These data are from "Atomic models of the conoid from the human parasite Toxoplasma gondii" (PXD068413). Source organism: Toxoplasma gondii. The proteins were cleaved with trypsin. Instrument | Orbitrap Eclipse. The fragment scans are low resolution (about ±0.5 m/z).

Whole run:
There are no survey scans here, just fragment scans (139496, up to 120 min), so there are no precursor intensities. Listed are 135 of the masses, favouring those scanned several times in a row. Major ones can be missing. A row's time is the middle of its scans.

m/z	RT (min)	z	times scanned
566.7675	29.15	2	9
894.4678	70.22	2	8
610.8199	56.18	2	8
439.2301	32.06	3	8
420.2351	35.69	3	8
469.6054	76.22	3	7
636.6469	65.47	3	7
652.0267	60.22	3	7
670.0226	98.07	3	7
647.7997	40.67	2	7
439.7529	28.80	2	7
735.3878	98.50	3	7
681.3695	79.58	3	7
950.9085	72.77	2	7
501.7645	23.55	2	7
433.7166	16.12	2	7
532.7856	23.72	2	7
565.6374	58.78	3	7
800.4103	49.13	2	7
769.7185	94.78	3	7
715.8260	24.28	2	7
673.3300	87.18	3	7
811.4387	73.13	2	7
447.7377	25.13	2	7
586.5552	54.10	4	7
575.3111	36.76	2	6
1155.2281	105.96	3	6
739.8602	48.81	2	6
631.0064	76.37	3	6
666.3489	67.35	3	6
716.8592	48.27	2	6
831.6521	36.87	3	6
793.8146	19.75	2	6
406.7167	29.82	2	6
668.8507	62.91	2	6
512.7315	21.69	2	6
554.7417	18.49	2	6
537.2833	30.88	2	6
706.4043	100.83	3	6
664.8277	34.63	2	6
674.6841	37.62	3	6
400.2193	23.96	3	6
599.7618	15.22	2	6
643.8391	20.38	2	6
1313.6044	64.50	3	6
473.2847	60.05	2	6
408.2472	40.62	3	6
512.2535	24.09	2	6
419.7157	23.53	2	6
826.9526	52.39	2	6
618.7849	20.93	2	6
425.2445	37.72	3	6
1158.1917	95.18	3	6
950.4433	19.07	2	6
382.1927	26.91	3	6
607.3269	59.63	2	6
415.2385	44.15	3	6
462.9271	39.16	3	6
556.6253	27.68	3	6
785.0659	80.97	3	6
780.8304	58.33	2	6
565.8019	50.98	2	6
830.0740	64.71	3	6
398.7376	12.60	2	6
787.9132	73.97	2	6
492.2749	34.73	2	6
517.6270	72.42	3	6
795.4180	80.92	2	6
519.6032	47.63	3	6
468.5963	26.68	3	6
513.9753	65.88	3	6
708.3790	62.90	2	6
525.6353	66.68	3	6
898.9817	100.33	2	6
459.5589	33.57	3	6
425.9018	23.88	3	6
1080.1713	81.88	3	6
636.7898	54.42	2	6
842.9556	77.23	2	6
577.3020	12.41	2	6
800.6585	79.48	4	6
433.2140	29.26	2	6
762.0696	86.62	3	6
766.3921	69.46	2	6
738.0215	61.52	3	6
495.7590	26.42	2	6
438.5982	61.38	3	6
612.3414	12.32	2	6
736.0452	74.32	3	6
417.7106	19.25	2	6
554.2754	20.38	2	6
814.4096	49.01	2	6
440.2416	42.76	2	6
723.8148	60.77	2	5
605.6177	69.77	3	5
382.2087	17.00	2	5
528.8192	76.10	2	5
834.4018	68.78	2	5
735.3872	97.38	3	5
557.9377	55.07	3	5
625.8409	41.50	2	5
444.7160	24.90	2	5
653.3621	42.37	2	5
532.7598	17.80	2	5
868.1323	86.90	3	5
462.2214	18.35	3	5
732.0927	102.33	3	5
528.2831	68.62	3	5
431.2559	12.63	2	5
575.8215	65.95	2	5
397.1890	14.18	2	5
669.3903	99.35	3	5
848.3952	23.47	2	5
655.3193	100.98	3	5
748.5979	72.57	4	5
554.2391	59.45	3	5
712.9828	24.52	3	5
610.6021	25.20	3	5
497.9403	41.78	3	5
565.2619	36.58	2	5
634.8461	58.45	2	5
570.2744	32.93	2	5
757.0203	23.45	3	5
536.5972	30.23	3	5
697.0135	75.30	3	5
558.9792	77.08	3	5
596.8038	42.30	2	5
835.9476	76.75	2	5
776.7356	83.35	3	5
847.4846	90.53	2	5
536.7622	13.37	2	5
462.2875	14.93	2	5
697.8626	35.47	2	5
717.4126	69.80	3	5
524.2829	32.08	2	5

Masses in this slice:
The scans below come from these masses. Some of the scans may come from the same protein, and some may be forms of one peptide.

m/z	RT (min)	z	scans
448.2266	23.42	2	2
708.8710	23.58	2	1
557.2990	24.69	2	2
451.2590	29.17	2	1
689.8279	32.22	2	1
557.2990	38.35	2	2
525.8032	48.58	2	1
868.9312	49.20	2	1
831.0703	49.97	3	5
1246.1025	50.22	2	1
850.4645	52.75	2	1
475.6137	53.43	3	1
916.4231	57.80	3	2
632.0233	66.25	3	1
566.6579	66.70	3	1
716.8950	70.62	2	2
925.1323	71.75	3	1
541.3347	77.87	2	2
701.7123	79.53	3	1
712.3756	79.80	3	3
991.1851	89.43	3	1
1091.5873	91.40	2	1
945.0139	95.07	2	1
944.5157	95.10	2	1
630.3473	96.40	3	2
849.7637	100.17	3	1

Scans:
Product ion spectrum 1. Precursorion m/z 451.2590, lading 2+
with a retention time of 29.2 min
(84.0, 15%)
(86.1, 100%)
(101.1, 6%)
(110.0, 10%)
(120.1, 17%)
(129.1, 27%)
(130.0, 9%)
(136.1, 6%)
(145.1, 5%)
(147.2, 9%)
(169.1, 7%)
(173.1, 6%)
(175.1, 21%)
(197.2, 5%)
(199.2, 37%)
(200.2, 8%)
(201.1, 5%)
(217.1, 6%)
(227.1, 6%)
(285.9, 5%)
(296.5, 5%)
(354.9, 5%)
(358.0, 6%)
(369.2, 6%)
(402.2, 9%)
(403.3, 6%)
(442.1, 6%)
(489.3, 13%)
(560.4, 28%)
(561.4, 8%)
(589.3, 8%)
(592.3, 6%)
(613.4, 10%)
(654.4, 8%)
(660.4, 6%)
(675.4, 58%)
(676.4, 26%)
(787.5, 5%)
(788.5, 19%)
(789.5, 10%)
Assigned peaks: y1 +R at 175.1, y3 +LN at 402.2, y4 +S at 489.3, y5 +A at 560.4, y6 +D at 675.4, y7 +L at 788.5, b2 +IL at 227.1, b6 at 613.4, a2 at 199.2, y5 iso1 at 561.4, y6 iso1 at 676.4, y7 iso1 at 789.5
Candidates:
1. ILDASLNR [very strong, 98%]
Source protein: K Homology domain-containing protein (TGME49_241170, S8FAG1)

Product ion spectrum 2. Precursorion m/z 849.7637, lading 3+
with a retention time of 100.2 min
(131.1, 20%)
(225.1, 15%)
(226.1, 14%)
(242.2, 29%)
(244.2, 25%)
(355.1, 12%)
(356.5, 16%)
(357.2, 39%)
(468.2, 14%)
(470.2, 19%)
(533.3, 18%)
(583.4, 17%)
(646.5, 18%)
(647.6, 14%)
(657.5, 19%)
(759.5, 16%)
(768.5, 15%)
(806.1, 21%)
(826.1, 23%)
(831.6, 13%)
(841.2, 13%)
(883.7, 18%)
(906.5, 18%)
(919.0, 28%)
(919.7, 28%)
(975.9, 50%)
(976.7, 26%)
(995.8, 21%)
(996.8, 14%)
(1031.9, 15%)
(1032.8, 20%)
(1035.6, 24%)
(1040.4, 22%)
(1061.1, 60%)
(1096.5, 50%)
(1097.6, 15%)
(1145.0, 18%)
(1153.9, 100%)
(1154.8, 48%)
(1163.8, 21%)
Assigned peaks: y5 at 533.3, y6 +L at 646.5, y7 +L at 759.5, y8 +F at 906.5, y9 +E at 1035.6, y10 +K at 1163.8, y13++ +DAW at 768.5, y14++ +D at 826.1, y15++ +D at 883.7, y16++ +A at 919.0, y17++ +L at 975.9, y18++ +L at 1031.9, y20++ +AG at 1096.5, y21++ +D at 1153.9, b2 +LQ at 242.2, b3 +D at 357.2, b7++ at 356.5, b2-NH3 at 225.1
Candidates:
1. LQDAGLLADDDAWKEFLLTEGAR [very strong, 99%]
Source protein: N-acyl-phosphatidylethanolamine-hydrolyzing phospholipase D family protein (TGME49_320490, A0A125YX08)

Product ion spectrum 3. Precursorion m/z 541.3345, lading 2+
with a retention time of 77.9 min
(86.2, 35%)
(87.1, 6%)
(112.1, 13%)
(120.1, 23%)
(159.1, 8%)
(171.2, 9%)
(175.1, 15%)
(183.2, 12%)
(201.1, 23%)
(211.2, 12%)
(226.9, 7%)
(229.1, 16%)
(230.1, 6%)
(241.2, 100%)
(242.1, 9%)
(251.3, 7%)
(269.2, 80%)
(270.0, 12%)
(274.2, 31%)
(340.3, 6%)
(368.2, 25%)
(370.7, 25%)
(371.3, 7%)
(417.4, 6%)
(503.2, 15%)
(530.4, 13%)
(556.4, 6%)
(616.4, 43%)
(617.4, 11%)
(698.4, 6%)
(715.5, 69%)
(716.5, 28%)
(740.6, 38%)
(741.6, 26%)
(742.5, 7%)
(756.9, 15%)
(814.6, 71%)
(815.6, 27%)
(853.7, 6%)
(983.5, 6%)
Assigned peaks: y1 +R at 175.1, y3 +LE at 417.4, y4 +L at 530.4, y6 +PL at 740.6, y6++ at 370.7, y7 +L at 853.7, b2 +EV at 229.1, b2-H2O at 211.2, a2 at 201.1, imm(L/I) at 86.2
Candidates:
1. EVLPLLLER [very strong, 98%]
Source protein: Ubiquitin fusion degradation protein UFD1AP (UFD1AP, S8F8L1)

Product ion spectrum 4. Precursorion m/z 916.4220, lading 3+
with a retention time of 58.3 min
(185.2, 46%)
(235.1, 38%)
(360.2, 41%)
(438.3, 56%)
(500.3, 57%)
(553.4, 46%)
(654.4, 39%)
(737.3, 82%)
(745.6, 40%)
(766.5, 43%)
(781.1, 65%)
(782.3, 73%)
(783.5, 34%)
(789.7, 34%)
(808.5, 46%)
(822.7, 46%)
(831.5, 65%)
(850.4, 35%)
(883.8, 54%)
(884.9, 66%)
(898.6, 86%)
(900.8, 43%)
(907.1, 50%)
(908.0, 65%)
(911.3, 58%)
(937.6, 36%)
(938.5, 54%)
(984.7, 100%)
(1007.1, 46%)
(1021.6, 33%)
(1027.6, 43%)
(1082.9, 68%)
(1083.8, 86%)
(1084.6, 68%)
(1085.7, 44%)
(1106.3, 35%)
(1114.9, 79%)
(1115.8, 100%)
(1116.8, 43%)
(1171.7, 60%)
Assigned peaks: -
Candidates: not identified

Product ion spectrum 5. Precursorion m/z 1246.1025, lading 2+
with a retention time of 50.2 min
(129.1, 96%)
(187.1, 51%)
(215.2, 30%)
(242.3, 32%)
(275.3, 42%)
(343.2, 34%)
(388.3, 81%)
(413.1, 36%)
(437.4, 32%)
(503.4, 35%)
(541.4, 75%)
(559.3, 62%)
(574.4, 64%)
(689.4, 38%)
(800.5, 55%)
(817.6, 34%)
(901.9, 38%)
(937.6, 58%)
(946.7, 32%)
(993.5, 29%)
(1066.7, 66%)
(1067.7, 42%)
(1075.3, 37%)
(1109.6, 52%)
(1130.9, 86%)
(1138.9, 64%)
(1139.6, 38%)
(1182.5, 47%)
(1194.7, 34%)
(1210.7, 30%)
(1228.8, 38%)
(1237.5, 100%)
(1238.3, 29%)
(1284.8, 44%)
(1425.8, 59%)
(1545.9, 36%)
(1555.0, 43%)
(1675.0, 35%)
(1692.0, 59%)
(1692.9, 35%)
Assigned peaks: y2 +KK at 275.3, y3 +L at 388.3, y4 +D at 503.4, y5 +A at 574.4, y6 +D at 689.4, y7 +Q at 817.6, y8 +E at 946.7, y9 +Y at 1109.6, y10 +T at 1210.7, y12 +QS at 1425.8, y13 +E at 1555.0, y14 +H at 1692.0, y18++ at 1075.3, b2 +TI at 215.2, b3 +Q at 343.2, b5 +SE at 559.3, b7 +IQ at 800.5, b8 +H at 937.6, b9 +E at 1066.7, b10 +Q at 1194.7, b13 +STY at 1545.9, b14 +E at 1675.0, b5-H2O at 541.4, a2 at 187.1, precursor-H2O++ at 1237.5, b9 iso1 at 1067.7, y14 iso1 at 1692.9
Candidates:
1. TIQSEIQHEQSTYEQDADLKK [very strong, 99%]
Source protein: Glycoprotein (TGME49_214790, A0A125YXQ7)

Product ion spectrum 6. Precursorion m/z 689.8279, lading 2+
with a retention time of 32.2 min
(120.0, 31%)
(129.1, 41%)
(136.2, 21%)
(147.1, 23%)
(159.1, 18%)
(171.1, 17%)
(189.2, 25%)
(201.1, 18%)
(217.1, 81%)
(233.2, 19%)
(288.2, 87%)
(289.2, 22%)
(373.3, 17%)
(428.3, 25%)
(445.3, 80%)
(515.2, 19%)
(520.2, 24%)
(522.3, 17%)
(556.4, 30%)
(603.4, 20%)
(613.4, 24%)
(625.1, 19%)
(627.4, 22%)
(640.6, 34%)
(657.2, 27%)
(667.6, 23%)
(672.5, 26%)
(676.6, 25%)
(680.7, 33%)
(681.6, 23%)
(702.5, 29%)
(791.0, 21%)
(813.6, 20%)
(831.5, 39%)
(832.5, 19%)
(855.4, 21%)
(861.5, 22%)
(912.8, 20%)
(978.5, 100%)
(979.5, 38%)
Assigned peaks: y1 +K at 147.1, y4 +PNS at 445.3, y6 +QE at 702.5, y7 +E at 831.5, y8 +F at 978.5, b2 +SE at 217.1, b3 +A at 288.2, y1-H2O at 129.1, y4-NH3 at 428.3, a2 at 189.2, a4 at 373.3, precursor-H2O++ at 680.7, imm(F) at 120.0, y7 iso1 at 832.5, y8 iso1 at 979.5
Candidates:
1. SEALFEQEPNSK [very strong, 99%]
Source protein: Pyruvate phosphate dikinase, pep/pyruvate binding domain-containing protein (TGME49_290960, S8EX81)

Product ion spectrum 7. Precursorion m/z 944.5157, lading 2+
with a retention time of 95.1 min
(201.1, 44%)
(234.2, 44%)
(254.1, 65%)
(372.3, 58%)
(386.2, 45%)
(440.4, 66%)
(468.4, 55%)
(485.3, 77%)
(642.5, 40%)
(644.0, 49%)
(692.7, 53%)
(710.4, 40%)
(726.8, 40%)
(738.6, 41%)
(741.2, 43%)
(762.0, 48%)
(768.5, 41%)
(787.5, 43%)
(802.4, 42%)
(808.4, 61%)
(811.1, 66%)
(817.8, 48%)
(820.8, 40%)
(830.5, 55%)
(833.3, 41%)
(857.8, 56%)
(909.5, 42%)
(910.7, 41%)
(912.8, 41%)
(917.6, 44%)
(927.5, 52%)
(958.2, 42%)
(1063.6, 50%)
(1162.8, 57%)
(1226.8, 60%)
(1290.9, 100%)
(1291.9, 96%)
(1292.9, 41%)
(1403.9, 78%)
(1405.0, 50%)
Assigned peaks: y2 +SK at 234.2, y8 at 787.5, y10 +M(+15.99)E at 1063.6, y11 +V at 1162.8, y13 +GA at 1290.9, y14 +I at 1403.9, b2 +LS at 201.1, b4 +AN at 386.2, b5 +V at 485.3, b3-H2O at 254.1, y13 iso1 at 1291.9, y14 iso1 at 1405.0
Candidates:
1. LSANVIGAVM(+15.99)EGVNAVISK [very strong, 99%]
Source protein: K Homology domain-containing protein (TGME49_241170, S8FAG1)

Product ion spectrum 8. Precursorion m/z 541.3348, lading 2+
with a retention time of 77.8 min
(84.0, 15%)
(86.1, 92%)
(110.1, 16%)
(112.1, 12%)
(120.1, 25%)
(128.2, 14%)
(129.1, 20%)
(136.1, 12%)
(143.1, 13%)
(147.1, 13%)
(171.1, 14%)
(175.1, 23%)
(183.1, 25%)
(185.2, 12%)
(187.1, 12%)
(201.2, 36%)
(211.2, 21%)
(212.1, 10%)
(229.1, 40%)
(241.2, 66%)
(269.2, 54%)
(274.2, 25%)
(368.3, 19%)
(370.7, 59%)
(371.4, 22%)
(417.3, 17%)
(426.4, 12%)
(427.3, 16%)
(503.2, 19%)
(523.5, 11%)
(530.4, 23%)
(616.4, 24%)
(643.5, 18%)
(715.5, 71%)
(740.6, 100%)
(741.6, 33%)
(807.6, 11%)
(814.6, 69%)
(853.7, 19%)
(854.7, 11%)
Same precursor as scan 3 and at about the same time. The peaks in common include scan 3's b2, y1, y3, y4, y6, y6++ and y7.
Assigned peaks: y1 +R at 175.1, y3 +LE at 417.3, y4 +L at 530.4, y5 +L at 643.5, y6 +P at 740.6, y6++ at 370.7, y7 +L at 853.7, y7++ at 427.3, b2 +EV at 229.1, b2-H2O at 211.2, a2 at 201.2, imm(L/I) at 86.1, y6 iso1 at 741.6, y7 iso1 at 854.7
Candidates:
1. EVLPLLLER [very strong, 99%]
Source protein: Ubiquitin fusion degradation protein UFD1AP (UFD1AP, S8F8L1)

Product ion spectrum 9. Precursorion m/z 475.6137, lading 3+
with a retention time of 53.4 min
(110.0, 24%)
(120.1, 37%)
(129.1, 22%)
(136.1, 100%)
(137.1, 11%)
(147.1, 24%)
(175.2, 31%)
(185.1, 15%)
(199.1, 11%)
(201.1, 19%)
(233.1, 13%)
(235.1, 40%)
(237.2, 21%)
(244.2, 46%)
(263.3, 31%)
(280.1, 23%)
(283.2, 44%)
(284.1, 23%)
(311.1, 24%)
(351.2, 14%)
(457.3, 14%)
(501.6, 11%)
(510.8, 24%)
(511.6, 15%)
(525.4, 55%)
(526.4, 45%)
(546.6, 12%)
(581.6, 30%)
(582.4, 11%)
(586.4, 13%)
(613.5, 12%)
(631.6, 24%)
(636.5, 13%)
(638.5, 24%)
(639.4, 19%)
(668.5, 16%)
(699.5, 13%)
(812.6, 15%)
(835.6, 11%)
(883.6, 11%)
Assigned peaks: y1 +K at 147.1, y2 +P at 244.2, y5 +TQL at 586.4, y6 +L at 699.5, y7 +L at 812.6, y8 +A at 883.6, y9++ +H at 510.8, y10++ +A at 546.6, y12++ +VA at 631.6, b2 +YV at 263.3, b6 at 613.5, y1-H2O at 129.1, a2 at 235.1, imm(H) at 110.0, imm(Y) at 136.1
Candidates:
1. YVAAHALLTQLPK [very strong, 99%]
Source protein: N-acyl-phosphatidylethanolamine-hydrolyzing phospholipase D family protein (TGME49_320490, A0A125YX08)

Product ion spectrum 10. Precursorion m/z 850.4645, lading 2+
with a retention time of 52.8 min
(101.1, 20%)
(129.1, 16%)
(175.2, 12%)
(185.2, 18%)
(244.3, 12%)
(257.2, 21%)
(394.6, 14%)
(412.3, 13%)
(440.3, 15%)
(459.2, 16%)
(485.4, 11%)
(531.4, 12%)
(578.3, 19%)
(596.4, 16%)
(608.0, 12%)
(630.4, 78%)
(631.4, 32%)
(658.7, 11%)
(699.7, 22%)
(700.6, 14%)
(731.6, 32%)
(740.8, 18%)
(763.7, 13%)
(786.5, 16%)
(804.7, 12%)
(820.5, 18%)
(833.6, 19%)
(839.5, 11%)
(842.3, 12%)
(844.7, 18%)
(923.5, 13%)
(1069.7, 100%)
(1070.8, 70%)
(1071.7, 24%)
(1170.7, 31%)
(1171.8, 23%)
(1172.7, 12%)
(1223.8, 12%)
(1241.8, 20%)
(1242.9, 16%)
Assigned peaks: y6 at 630.4, y7 +T at 731.6, y8 +L at 844.7, y10 +PQ at 1069.7, y11 +T at 1170.7, y12 +A at 1241.8, b4 at 459.2, y1-H2O at 129.1, y12-H2O at 1223.8, b2-H2O at 185.2, b8-NH3 at 839.5, a2 at 175.2, y10 iso1 at 1070.8, y11 iso1 at 1171.8, y12 iso1 at 1242.9
Candidates:
1. TTQQATPQLTPSSLVK [strong, 90%]
Source protein: Pyruvate phosphate dikinase, pep/pyruvate binding domain-containing protein (TGME49_290960, S8EX81)

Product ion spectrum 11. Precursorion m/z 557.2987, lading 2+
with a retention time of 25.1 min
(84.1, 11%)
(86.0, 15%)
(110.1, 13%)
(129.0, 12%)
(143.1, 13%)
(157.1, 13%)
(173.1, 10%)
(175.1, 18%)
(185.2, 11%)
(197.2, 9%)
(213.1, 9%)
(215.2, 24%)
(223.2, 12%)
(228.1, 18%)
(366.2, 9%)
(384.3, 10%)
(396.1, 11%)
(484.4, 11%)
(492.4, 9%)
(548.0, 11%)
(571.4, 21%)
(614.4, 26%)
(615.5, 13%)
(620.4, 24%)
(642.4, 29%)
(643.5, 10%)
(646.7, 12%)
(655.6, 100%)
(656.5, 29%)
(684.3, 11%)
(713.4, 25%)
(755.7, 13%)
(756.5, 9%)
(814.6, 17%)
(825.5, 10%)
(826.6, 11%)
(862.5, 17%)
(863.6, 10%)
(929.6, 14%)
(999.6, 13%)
Assigned peaks: y1 +R at 175.1, y4 +PVL at 484.4, y5 +S at 571.4, y6 +A at 642.4, y7 +A at 713.4, y8 +T at 814.6, y9 +D at 929.6, b2 +SP at 185.2, b9 at 826.6, a2 or y1-H2O at 157.1, imm(L/I) at 86.0, y6 iso1 at 643.5
Candidates:
1. SPDTAASPVLR [very strong, 99%]
Source protein: Pyruvate phosphate dikinase, pep/pyruvate binding domain-containing protein (TGME49_290960, S8EX81)

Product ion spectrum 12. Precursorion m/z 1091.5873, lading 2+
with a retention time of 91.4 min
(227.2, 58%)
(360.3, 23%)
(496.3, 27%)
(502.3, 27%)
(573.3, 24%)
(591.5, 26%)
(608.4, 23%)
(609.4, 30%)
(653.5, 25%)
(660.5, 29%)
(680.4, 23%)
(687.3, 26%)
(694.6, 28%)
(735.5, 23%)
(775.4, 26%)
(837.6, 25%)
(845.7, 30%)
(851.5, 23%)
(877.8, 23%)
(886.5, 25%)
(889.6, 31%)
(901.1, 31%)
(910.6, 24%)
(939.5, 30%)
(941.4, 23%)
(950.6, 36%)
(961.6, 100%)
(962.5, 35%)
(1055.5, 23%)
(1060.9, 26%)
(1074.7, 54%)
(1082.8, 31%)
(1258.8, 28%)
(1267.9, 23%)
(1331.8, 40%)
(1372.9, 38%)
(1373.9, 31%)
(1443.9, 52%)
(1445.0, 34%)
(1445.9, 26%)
Assigned peaks: y4 at 502.3, y5 +A at 573.3, y6 +S at 660.5, y7 +D at 775.4, y9 +GE at 961.6, y10 +I at 1074.7, y12 +AL at 1258.8, y13 +N at 1372.9, y13++ at 687.3, y14 +A at 1443.9, b2 +LL at 227.2, y8-H2O at 886.5, b6-H2O at 608.4, b6-NH3 at 609.4, precursor-H2O++ at 1082.8, y9 iso1 at 962.5, y13 iso1 at 1373.9, y14 iso1 at 1445.0
Candidates:
1. LLIDNGLANALIGEDSANIQK [very strong, 99%]
Source protein: K Homology domain-containing protein (TGME49_241170, S8FAG1)

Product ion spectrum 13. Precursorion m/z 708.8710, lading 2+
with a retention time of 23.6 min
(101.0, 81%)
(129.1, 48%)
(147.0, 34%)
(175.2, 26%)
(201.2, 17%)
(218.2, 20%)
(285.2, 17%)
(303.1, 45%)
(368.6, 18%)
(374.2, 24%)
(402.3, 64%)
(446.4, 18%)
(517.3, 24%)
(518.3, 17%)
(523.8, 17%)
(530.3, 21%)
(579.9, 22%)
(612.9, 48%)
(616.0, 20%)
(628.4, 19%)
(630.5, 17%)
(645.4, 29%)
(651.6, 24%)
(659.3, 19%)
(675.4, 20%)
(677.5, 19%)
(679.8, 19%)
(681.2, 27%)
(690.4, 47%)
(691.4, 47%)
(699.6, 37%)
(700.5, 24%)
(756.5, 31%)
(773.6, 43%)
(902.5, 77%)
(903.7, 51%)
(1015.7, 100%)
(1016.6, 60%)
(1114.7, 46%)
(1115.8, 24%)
Assigned peaks: y2 +AK at 218.2, y4 +EV at 446.4, y5 +A at 517.3, y6 +Q at 645.4, y7 +Q at 773.6, y8 +E at 902.5, y9 +I at 1015.7, y10 +V at 1114.7, b2 +SS at 175.2, b3 +Q at 303.1, b4 +V at 402.3, y1-H2O at 129.1, y2-NH3 at 201.2, y6-NH3 at 628.4, b3-H2O at 285.2, a4 at 374.2, y1 or a2 at 147.0, precursor-H2O++ at 699.6, y8 iso1 at 903.7, y9 iso1 at 1016.6, y10 iso1 at 1115.8
Candidates:
1. SSQVIEQQAEVAK [very strong, 99%]
Source protein: SAG-related sequence SRS22A (TGRH88_032100, A0A7J6K982)

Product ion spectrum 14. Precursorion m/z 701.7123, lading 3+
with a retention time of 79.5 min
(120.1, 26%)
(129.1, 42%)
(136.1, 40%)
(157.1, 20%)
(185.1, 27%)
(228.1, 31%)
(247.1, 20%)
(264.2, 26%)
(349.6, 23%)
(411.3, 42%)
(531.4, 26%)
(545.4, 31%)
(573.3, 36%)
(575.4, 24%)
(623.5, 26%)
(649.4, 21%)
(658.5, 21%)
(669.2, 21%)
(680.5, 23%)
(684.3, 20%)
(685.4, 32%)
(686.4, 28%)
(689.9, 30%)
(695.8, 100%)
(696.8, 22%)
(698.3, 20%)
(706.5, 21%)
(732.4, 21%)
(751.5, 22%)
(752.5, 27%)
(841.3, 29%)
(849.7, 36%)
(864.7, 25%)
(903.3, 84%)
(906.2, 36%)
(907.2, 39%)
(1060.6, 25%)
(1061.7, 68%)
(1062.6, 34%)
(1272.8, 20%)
Assigned peaks: y3 +TYK at 411.3, y5 +LV at 623.5, y6 +Q at 751.5, y7 +L at 864.7, y14++ at 849.7, y15++ +I at 906.2, y1-H2O at 129.1, b5-NH3 at 573.3, b6-H2O at 685.4, a2 at 264.2, precursor-H2O+++ at 695.8, imm(Y) at 136.1
Candidates:
1. QYINAIKDYELQLVTYK at M+1 [strong, 90%]

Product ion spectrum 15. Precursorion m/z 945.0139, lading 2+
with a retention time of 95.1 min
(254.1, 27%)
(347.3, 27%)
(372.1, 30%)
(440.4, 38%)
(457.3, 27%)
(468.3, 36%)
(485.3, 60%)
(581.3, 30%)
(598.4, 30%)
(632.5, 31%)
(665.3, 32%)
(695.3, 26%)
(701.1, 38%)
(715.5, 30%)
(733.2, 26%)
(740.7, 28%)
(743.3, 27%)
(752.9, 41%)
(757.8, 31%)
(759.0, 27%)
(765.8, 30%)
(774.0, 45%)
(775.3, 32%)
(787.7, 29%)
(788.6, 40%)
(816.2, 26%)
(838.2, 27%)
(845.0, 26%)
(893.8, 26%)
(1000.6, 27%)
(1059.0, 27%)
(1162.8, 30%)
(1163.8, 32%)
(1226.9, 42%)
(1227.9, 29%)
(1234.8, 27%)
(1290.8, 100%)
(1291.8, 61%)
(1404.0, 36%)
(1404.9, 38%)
Assigned peaks: y3 +ISK at 347.3, y6 +N(+0.98)AV at 632.5, y8 +GV at 788.6, y11 +VM(+15.99)E at 1163.8, y12 +A at 1234.8, y14 +IG at 1404.9, y15++ +V at 752.9, y17++ +AN at 845.0, b5 at 485.3, b6 +I at 598.4, b3-H2O at 254.1, b5-NH3 at 468.3, b6-NH3 at 581.3, a5 at 457.3
Candidates:
1. LSANVIGAVM(+15.99)EGVN(+0.98)AVISK [weak, 60%]
2. LSANVIGAVM(+15.99)EGVNAVISK at M+1 [very weak, 15%]
Source protein: K Homology domain-containing protein (TGME49_241170, S8FAG1), if the peptide is right

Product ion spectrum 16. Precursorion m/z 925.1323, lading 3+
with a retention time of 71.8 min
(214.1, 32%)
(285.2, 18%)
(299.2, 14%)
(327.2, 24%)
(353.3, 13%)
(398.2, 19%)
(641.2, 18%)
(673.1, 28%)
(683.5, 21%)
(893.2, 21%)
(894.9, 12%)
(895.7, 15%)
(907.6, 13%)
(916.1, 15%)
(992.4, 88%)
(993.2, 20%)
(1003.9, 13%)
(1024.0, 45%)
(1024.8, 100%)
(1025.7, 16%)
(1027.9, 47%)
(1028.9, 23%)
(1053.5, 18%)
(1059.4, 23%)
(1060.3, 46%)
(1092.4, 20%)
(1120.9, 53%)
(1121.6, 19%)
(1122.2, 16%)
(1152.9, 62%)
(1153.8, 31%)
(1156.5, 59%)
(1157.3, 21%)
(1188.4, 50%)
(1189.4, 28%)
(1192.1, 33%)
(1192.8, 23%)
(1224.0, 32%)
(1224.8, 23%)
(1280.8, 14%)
Assigned peaks: y12++ at 673.1, y18++ at 1024.0, y19++ +A at 1059.4, y21++ +GE at 1152.9, y22++ +A at 1188.4, y23++ +A at 1224.0, b3 +AAA at 214.1, b4 +L at 327.2, b5 +A at 398.2, b18++ at 894.9, a4 at 299.2
Candidates:
1. AAALAAGEAPPETYDFRGPLGPM(+15.99)GQIR at M+1 [strong, 90%]
Source protein: K Homology domain-containing protein (TGME49_241170, S8FAG1)

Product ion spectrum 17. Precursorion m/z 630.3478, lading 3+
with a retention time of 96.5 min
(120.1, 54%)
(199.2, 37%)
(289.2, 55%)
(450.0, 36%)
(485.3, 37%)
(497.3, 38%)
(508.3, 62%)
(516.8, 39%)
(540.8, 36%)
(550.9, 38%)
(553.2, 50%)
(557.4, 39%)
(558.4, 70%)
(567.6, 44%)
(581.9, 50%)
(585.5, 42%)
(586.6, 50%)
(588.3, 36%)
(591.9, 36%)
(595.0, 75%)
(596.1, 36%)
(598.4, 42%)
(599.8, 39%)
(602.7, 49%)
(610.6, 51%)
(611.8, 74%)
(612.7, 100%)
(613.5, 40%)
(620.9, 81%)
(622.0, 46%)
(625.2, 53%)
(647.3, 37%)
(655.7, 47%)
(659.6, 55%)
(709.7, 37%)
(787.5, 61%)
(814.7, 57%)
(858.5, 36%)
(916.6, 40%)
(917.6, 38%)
Assigned peaks: y8 at 787.5, y9 +E at 916.6, y11++ +VM(+15.99) at 581.9, b5 at 485.3, b6 +I at 598.4
Candidates:
1. LSANVIGAVM(+15.99)EGVNAVISK at M+1 [very weak, 35%]
Source protein: K Homology domain-containing protein (TGME49_241170, S8FAG1), if the peptide is right

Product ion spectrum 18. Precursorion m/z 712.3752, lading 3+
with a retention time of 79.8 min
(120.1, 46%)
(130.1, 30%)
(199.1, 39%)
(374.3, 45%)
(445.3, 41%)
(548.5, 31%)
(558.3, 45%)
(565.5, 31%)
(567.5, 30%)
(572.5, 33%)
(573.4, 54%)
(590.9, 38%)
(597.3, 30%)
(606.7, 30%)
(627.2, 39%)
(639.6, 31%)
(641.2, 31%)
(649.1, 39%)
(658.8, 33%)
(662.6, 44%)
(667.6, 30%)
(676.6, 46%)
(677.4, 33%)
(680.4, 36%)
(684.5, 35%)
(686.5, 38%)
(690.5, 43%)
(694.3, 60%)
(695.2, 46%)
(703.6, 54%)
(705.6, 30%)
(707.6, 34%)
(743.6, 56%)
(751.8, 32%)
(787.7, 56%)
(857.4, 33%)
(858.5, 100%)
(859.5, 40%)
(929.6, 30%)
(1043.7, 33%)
Assigned peaks: y5 at 573.4, y6 +I at 686.5, y7 +T at 787.7, y8 +A at 858.5, y9 +A at 929.6, y10 +N at 1043.7, b3 +ILM(+15.99) at 374.3, b5 +LA at 558.3, b13++ at 639.6, b6-H2O at 597.3, y8 iso1 at 859.5
Candidates:
1. ILM(+15.99)LAGSGDAM(+15.99)NAATIAIIEK [strong, 90%]
Source protein: K Homology domain-containing protein (TGME49_241170, S8FAG1)

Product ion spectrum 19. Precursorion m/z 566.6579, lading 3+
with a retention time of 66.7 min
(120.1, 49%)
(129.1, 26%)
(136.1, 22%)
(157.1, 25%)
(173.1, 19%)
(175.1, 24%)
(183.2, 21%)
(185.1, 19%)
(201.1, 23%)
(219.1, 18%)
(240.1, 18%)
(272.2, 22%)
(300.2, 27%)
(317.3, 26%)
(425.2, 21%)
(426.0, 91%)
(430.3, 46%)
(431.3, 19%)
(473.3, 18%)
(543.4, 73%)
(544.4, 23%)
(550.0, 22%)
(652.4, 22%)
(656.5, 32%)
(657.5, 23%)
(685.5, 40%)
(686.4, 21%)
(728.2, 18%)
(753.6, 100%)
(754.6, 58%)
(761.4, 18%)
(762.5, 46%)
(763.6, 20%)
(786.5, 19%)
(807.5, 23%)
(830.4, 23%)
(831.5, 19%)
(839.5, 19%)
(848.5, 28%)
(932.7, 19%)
Assigned peaks: y1 +R at 175.1, y3 +AA at 317.3, y4 +L at 430.3, y5 +I at 543.4, y6 +I at 656.5, y7 +P at 753.6, y8++ +P at 426.0, y13++ at 685.5, b7 at 761.4, b8 +S at 848.5, b9++ +P at 473.3, b15++ at 762.5, y3-NH3 at 300.2, b2-NH3 at 183.2, b8-H2O at 830.4, imm(F) at 120.1, y5 iso1 at 544.4, y7 iso1 at 754.6
Candidates:
1. AKEVFADSPPIILAAR [very strong, 99%]
Source protein: Pyruvate phosphate dikinase, pep/pyruvate binding domain-containing protein (TGME49_290960, S8EX81)

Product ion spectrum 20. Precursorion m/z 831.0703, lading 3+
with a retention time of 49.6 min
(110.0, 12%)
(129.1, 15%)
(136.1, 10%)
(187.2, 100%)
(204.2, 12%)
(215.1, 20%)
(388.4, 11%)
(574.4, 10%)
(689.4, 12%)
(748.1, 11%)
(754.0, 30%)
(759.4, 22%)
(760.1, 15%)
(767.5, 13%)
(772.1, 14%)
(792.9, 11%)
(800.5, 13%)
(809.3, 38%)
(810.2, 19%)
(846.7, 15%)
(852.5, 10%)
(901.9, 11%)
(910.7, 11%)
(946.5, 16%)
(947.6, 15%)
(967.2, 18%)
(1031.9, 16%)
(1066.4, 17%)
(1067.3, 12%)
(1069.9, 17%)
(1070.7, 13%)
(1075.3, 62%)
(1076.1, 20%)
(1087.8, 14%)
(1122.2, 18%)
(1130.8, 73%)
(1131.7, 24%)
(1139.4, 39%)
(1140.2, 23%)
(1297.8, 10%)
The same neutral mass as scan 5, in a different charge state. Recurring here: that scan's b2, b7, b9, y3, y5, y6, y8 and y18++.
Assigned peaks: y3 +LKK at 388.4, y5 +AD at 574.4, y6 +D at 689.4, y8 +EQ at 946.5, y11 +STY at 1297.8, y14++ +HEQ at 846.7, y15++ +Q at 910.7, y16++ +I at 967.2, y17++ +E at 1031.9, y18++ +S at 1075.3, y19++ +Q at 1139.4, b2 +TI at 215.1, b7 at 800.5, b9 +HE at 1066.4, y1-H2O at 129.1, a2 at 187.2, imm(H) at 110.0, imm(Y) at 136.1, b9 iso1 at 1067.3
Candidates:
1. TIQSEIQHEQSTYEQDADLKK [very strong, 99%]
Source protein: Glycoprotein (TGME49_214790, A0A125YXQ7)

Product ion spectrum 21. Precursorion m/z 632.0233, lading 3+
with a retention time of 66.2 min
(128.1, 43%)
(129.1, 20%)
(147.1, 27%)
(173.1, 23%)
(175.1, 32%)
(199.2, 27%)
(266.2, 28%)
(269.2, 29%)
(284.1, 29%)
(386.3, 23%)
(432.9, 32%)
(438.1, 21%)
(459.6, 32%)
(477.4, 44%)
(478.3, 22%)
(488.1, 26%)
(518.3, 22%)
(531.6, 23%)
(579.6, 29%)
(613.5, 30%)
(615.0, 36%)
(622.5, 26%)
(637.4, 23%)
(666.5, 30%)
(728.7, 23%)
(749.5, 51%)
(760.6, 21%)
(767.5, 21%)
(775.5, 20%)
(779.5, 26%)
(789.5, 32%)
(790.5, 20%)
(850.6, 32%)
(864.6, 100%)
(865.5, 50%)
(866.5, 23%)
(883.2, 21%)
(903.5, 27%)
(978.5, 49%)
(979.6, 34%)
Assigned peaks: y1 +R at 175.1, y5 at 579.6, y6 +S at 666.5, y7 +T at 767.5, y8 +P at 864.6, y8++ at 432.9, b8 at 789.5, b12++ at 615.0, y9-H2O++ at 488.1, b15-H2O++ at 728.7, b8 iso1 at 790.5, y8 iso1 at 865.5
Candidates:
1. LPLAGHVTLQPTSSAFVR [strong, 90%]
Source protein: Ubiquitin fusion degradation protein UFD1AP (UFD1AP, S8F8L1)

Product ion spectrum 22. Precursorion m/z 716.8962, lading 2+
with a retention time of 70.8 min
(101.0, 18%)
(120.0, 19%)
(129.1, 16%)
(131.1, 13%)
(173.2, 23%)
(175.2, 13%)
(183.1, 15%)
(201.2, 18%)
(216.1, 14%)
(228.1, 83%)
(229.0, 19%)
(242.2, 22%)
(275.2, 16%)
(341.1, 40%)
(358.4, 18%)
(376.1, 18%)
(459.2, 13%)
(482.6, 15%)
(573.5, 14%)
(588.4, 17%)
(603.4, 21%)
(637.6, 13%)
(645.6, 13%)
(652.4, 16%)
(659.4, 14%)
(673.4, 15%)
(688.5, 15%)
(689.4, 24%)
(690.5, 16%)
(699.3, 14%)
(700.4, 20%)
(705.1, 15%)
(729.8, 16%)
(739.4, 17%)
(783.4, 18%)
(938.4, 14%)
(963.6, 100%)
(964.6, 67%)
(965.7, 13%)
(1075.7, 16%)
Assigned peaks: y3 +AGK at 275.2, y6 +TLV at 588.4, y9 +PYD at 963.6, b2 +LN at 228.1, b3 +L at 341.1, y1-H2O at 129.1, y9 iso1 at 964.6
Candidates:
1. LNLQPYDTLVAGK at M+1 [very strong, 99%]
Source protein: Pyruvate phosphate dikinase, pep/pyruvate binding domain-containing protein (TGME49_290960, S8EX81)

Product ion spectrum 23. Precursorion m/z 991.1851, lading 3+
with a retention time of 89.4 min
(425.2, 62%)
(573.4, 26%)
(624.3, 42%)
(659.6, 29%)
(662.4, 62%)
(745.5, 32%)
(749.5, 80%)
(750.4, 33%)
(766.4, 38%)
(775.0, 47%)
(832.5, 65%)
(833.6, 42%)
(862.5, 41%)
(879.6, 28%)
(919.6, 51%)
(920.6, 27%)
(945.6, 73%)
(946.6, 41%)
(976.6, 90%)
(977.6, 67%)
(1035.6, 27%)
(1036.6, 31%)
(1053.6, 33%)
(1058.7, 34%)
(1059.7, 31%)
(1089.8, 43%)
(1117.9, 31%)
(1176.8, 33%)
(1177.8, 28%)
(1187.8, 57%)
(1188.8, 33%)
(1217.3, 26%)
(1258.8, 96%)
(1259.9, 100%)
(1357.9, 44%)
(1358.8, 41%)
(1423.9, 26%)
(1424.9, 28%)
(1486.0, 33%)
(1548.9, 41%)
Assigned peaks: y6 at 662.4, y7 +S at 749.5, y8 +I at 862.5, y9 +G at 919.6, y10 +G at 976.6, y11 +L at 1089.8, y12 +S at 1176.8, y16 at 1548.9, y16++ at 775.0, b4 at 425.2, b7 +LDL at 766.4, b8 +L at 879.6, b10 +SS at 1053.6, b14 at 1423.9, b10-H2O at 1035.6, y7 iso1 at 750.4, y9 iso1 at 920.6, y10 iso1 at 977.6, y12 iso1 at 1177.8, b14 iso1 at 1424.9
Candidates:
1. LSSHLDLLSSPSVSPSTSSLGGISPFSVGR [strong, 90%]
Source protein: Pyruvate phosphate dikinase, pep/pyruvate binding domain-containing protein (TGME49_290960, S8EX81)

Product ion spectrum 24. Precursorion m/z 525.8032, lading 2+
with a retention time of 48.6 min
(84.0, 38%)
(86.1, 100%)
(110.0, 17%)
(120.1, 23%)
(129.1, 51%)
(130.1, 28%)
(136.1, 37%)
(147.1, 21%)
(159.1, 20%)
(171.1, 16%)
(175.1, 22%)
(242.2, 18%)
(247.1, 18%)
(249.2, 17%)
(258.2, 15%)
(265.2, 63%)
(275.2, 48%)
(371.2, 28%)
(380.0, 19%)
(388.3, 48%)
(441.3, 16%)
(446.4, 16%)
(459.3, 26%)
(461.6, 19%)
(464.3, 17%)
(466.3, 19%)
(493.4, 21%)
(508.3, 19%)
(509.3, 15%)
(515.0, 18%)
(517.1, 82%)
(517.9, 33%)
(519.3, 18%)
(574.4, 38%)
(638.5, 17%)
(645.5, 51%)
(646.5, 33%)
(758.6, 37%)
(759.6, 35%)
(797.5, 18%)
Assigned peaks: y1 +K at 147.1, y2 +K at 275.2, y3 +L at 388.3, y4 +W at 574.4, y5 +A at 645.5, y6 +L at 758.6, y6++ at 380.0, y7++ +Y at 461.6, y1-H2O at 129.1, y2-NH3 at 258.2, b4-H2O at 459.3, a2 at 265.2, precursor-H2O++ at 517.1, imm(L/I) at 86.1, imm(Y) at 136.1, imm(W) at 159.1
Candidates:
1. EYLAWLKK [very strong, 99%]
Source protein: Glycoprotein (TGME49_214790, A0A125YXQ7)

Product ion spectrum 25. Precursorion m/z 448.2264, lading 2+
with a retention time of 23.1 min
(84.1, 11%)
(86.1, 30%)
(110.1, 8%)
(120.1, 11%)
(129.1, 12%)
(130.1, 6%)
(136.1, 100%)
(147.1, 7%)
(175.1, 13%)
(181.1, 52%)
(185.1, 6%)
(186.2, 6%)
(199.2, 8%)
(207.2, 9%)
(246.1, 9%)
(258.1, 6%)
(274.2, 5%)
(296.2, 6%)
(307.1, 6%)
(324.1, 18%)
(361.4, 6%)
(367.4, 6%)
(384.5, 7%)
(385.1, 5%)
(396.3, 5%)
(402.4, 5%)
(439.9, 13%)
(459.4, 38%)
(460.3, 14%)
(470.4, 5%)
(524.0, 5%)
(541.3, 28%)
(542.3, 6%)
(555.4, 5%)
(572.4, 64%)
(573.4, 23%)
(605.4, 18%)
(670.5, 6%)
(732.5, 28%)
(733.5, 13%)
Assigned peaks: y1 +R at 175.1, y2 +V at 274.2, y3 +Q at 402.4, y4 +G at 459.4, y5 +I at 572.4, y6 +C(+57.02) at 732.5, b2 +YC(+57.02) at 324.1, y5-NH3 at 555.4, b2-NH3 at 307.1, a2 at 296.2, imm(L/I) at 86.1, y4 iso1 at 460.3, y5 iso1 at 573.4, y6 iso1 at 733.5
Candidates:
1. YC(+57.02)IGQVR [very strong, 99%]
Source protein: Glycoprotein (TGME49_214790, A0A125YXQ7)

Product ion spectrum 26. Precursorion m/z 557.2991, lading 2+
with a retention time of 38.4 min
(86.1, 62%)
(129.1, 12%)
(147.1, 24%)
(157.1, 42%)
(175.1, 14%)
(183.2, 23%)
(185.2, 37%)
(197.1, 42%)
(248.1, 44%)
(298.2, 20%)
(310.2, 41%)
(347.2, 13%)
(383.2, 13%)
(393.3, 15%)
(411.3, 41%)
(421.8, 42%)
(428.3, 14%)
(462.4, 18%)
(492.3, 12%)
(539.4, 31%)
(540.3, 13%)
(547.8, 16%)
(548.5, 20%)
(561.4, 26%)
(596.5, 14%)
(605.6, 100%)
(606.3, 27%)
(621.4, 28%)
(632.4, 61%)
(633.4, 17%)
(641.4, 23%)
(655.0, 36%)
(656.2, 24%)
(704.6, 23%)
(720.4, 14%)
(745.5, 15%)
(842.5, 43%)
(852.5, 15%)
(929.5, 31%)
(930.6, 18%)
Assigned peaks: y1 +R at 175.1, y3 +GD at 347.2, y4 +D at 462.4, y5 +V at 561.4, y6 +A at 632.4, y7 +I at 745.5, y8 +P at 842.5, y8++ at 421.8, y9 +S at 929.5, b2 +AI at 185.2, a2 or y1-H2O at 157.1, precursor-H2O++ at 548.5, imm(L/I) at 86.1, y6 iso1 at 633.4, y9 iso1 at 930.6
Candidates:
1. AISPIAVDGDR [very strong, 99%]
Source protein: 30S ribosomal protein S15, putative (TGME49_216040, A0A125YGX6)

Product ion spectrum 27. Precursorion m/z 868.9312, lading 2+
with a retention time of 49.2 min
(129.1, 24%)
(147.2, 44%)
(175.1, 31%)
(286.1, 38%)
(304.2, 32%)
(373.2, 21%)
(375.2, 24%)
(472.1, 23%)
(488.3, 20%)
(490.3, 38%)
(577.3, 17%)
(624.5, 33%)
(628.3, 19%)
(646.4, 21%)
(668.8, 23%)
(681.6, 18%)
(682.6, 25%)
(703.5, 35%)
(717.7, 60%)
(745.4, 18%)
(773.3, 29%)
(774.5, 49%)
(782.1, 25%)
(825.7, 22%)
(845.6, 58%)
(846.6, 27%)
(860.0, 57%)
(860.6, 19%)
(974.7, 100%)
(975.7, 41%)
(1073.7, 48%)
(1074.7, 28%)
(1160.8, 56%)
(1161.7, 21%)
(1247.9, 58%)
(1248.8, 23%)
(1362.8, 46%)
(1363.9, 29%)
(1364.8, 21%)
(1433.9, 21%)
Assigned peaks: y3 +LLK at 373.2, y4 +D at 488.3, y6 +SK at 703.5, y7 +A at 774.5, y8 +A at 845.6, y9 +E at 974.7, y10 +V at 1073.7, y11 +S at 1160.8, y12 +S at 1247.9, y12++ at 624.5, y13 +D at 1362.8, y14 +A at 1433.9, y14++ at 717.7, y15++ +E at 782.1, y16++ +S at 825.7, b2 +SS at 175.1, b3 +E at 304.2, b4 +A at 375.2, b5 +D at 490.3, b6 +S at 577.3, y1-H2O at 129.1, b3-H2O at 286.1, b5-H2O at 472.1, b7-H2O at 646.4, b8-H2O at 745.4, y1 or a2 at 147.2, precursor-H2O++ at 860.0, y8 iso1 at 846.6, y9 iso1 at 975.7, y10 iso1 at 1074.7, y11 iso1 at 1161.7, y12 iso1 at 1248.8, y13 iso1 at 1363.9
Candidates:
1. SSEADSSVEAASKDLLK [very strong, 99%]
Source protein: Glycoprotein (TGME49_214790, A0A125YXQ7)

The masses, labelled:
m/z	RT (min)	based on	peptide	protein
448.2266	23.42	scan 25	YC(+57.02)IGQVR	Glycoprotein (A0A125YXQ7)
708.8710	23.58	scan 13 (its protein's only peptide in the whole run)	SSQVIEQQAEVAK	SAG-related sequence SRS22A (A0A7J6K982) (rests on one peptide)
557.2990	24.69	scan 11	SPDTAASPVLR	Pyruvate phosphate dikinase, pep/pyruvate binding domain-containing protein (S8EX81)
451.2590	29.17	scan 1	ILDASLNR	K Homology domain-containing protein (S8FAG1)
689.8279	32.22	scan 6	SEALFEQEPNSK	Pyruvate phosphate dikinase, pep/pyruvate binding domain-containing protein (S8EX81)
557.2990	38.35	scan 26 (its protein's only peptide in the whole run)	AISPIAVDGDR	30S ribosomal protein S15, putative (A0A125YGX6) (rests on one peptide)
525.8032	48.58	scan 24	EYLAWLKK	Glycoprotein (A0A125YXQ7)
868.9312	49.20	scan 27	SSEADSSVEAASKDLLK	Glycoprotein (A0A125YXQ7)
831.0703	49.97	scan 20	TIQSEIQHEQSTYEQDADLKK	Glycoprotein (A0A125YXQ7)
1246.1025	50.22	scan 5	TIQSEIQHEQSTYEQDADLKK	Glycoprotein (A0A125YXQ7)
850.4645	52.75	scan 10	TTQQATPQLTPSSLVK	Pyruvate phosphate dikinase, pep/pyruvate binding domain-containing protein (S8EX81)
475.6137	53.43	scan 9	YVAAHALLTQLPK	N-acyl-phosphatidylethanolamine-hydrolyzing phospholipase D family protein (A0A125YX08)
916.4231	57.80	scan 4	no label	-
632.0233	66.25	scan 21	LPLAGHVTLQPTSSAFVR	UFD1AP
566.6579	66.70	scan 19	AKEVFADSPPIILAAR	Pyruvate phosphate dikinase, pep/pyruvate binding domain-containing protein (S8EX81)
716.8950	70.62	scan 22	LNLQPYDTLVAGK at M+1	Pyruvate phosphate dikinase, pep/pyruvate binding domain-containing protein (S8EX81)
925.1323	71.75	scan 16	AAALAAGEAPPETYDFRGPLGPM(+15.99)GQIR at M+1	K Homology domain-containing protein (S8FAG1)
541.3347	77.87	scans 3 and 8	EVLPLLLER	UFD1AP
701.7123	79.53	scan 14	QYINAIKDYELQLVTYK at M+1	-
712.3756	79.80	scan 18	ILM(+15.99)LAGSGDAM(+15.99)NAATIAIIEK	K Homology domain-containing protein (S8FAG1)
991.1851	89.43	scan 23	LSSHLDLLSSPSVSPSTSSLGGISPFSVGR	Pyruvate phosphate dikinase, pep/pyruvate binding domain-containing protein (S8EX81)
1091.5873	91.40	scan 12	LLIDNGLANALIGEDSANIQK	K Homology domain-containing protein (S8FAG1)
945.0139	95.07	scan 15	LSANVIGAVM(+15.99)EGVN(+0.98)AVISK (uncertain)	K Homology domain-containing protein (S8FAG1), if the peptide is right
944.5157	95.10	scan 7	LSANVIGAVM(+15.99)EGVNAVISK	K Homology domain-containing protein (S8FAG1)
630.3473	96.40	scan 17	LSANVIGAVM(+15.99)EGVNAVISK at M+1 (only a guess)	K Homology domain-containing protein (S8FAG1), if the peptide is right
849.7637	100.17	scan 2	LQDAGLLADDDAWKEFLLTEGAR	N-acyl-phosphatidylethanolamine-hydrolyzing phospholipase D family protein (A0A125YX08)

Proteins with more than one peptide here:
- Scans 1, 7, 12, 16 and 18: 5 peptides of K Homology domain-containing protein (TGME49_241170, S8FAG1). These scans cover residues 918-938, 964-984, 1094-1112, 1132-1158 and 1231-1238 of its 1275 residues. Scans 15 and 17 may belong here too.
- Scans 2 and 9: 2 peptides of N-acyl-phosphatidylethanolamine-hydrolyzing phospholipase D family protein (TGME49_320490, A0A125YX08). These scans cover residues 769-781 and 1019-1041 of its 1134 residues.
- Scans 3, 8 and 21: 2 peptides of Ubiquitin fusion degradation protein UFD1AP (UFD1AP, S8F8L1). These scans cover residues 510-518 and 621-638 of its 749 residues.
- Scans 5, 20, 24, 25 and 27: 4 peptides of Glycoprotein (TGME49_214790, A0A125YXQ7). These scans cover residues 86-123, 205-211 and 269-276 of its 283 residues.
- Scans 6, 10, 11, 19, 22 and 23: 6 peptides of Pyruvate phosphate dikinase, pep/pyruvate binding domain-containing protein (TGME49_290960, S8EX81). These scans cover residues 144-184, 512-523, 643-655, 729-744 and 1161-1176 of its 1239 residues.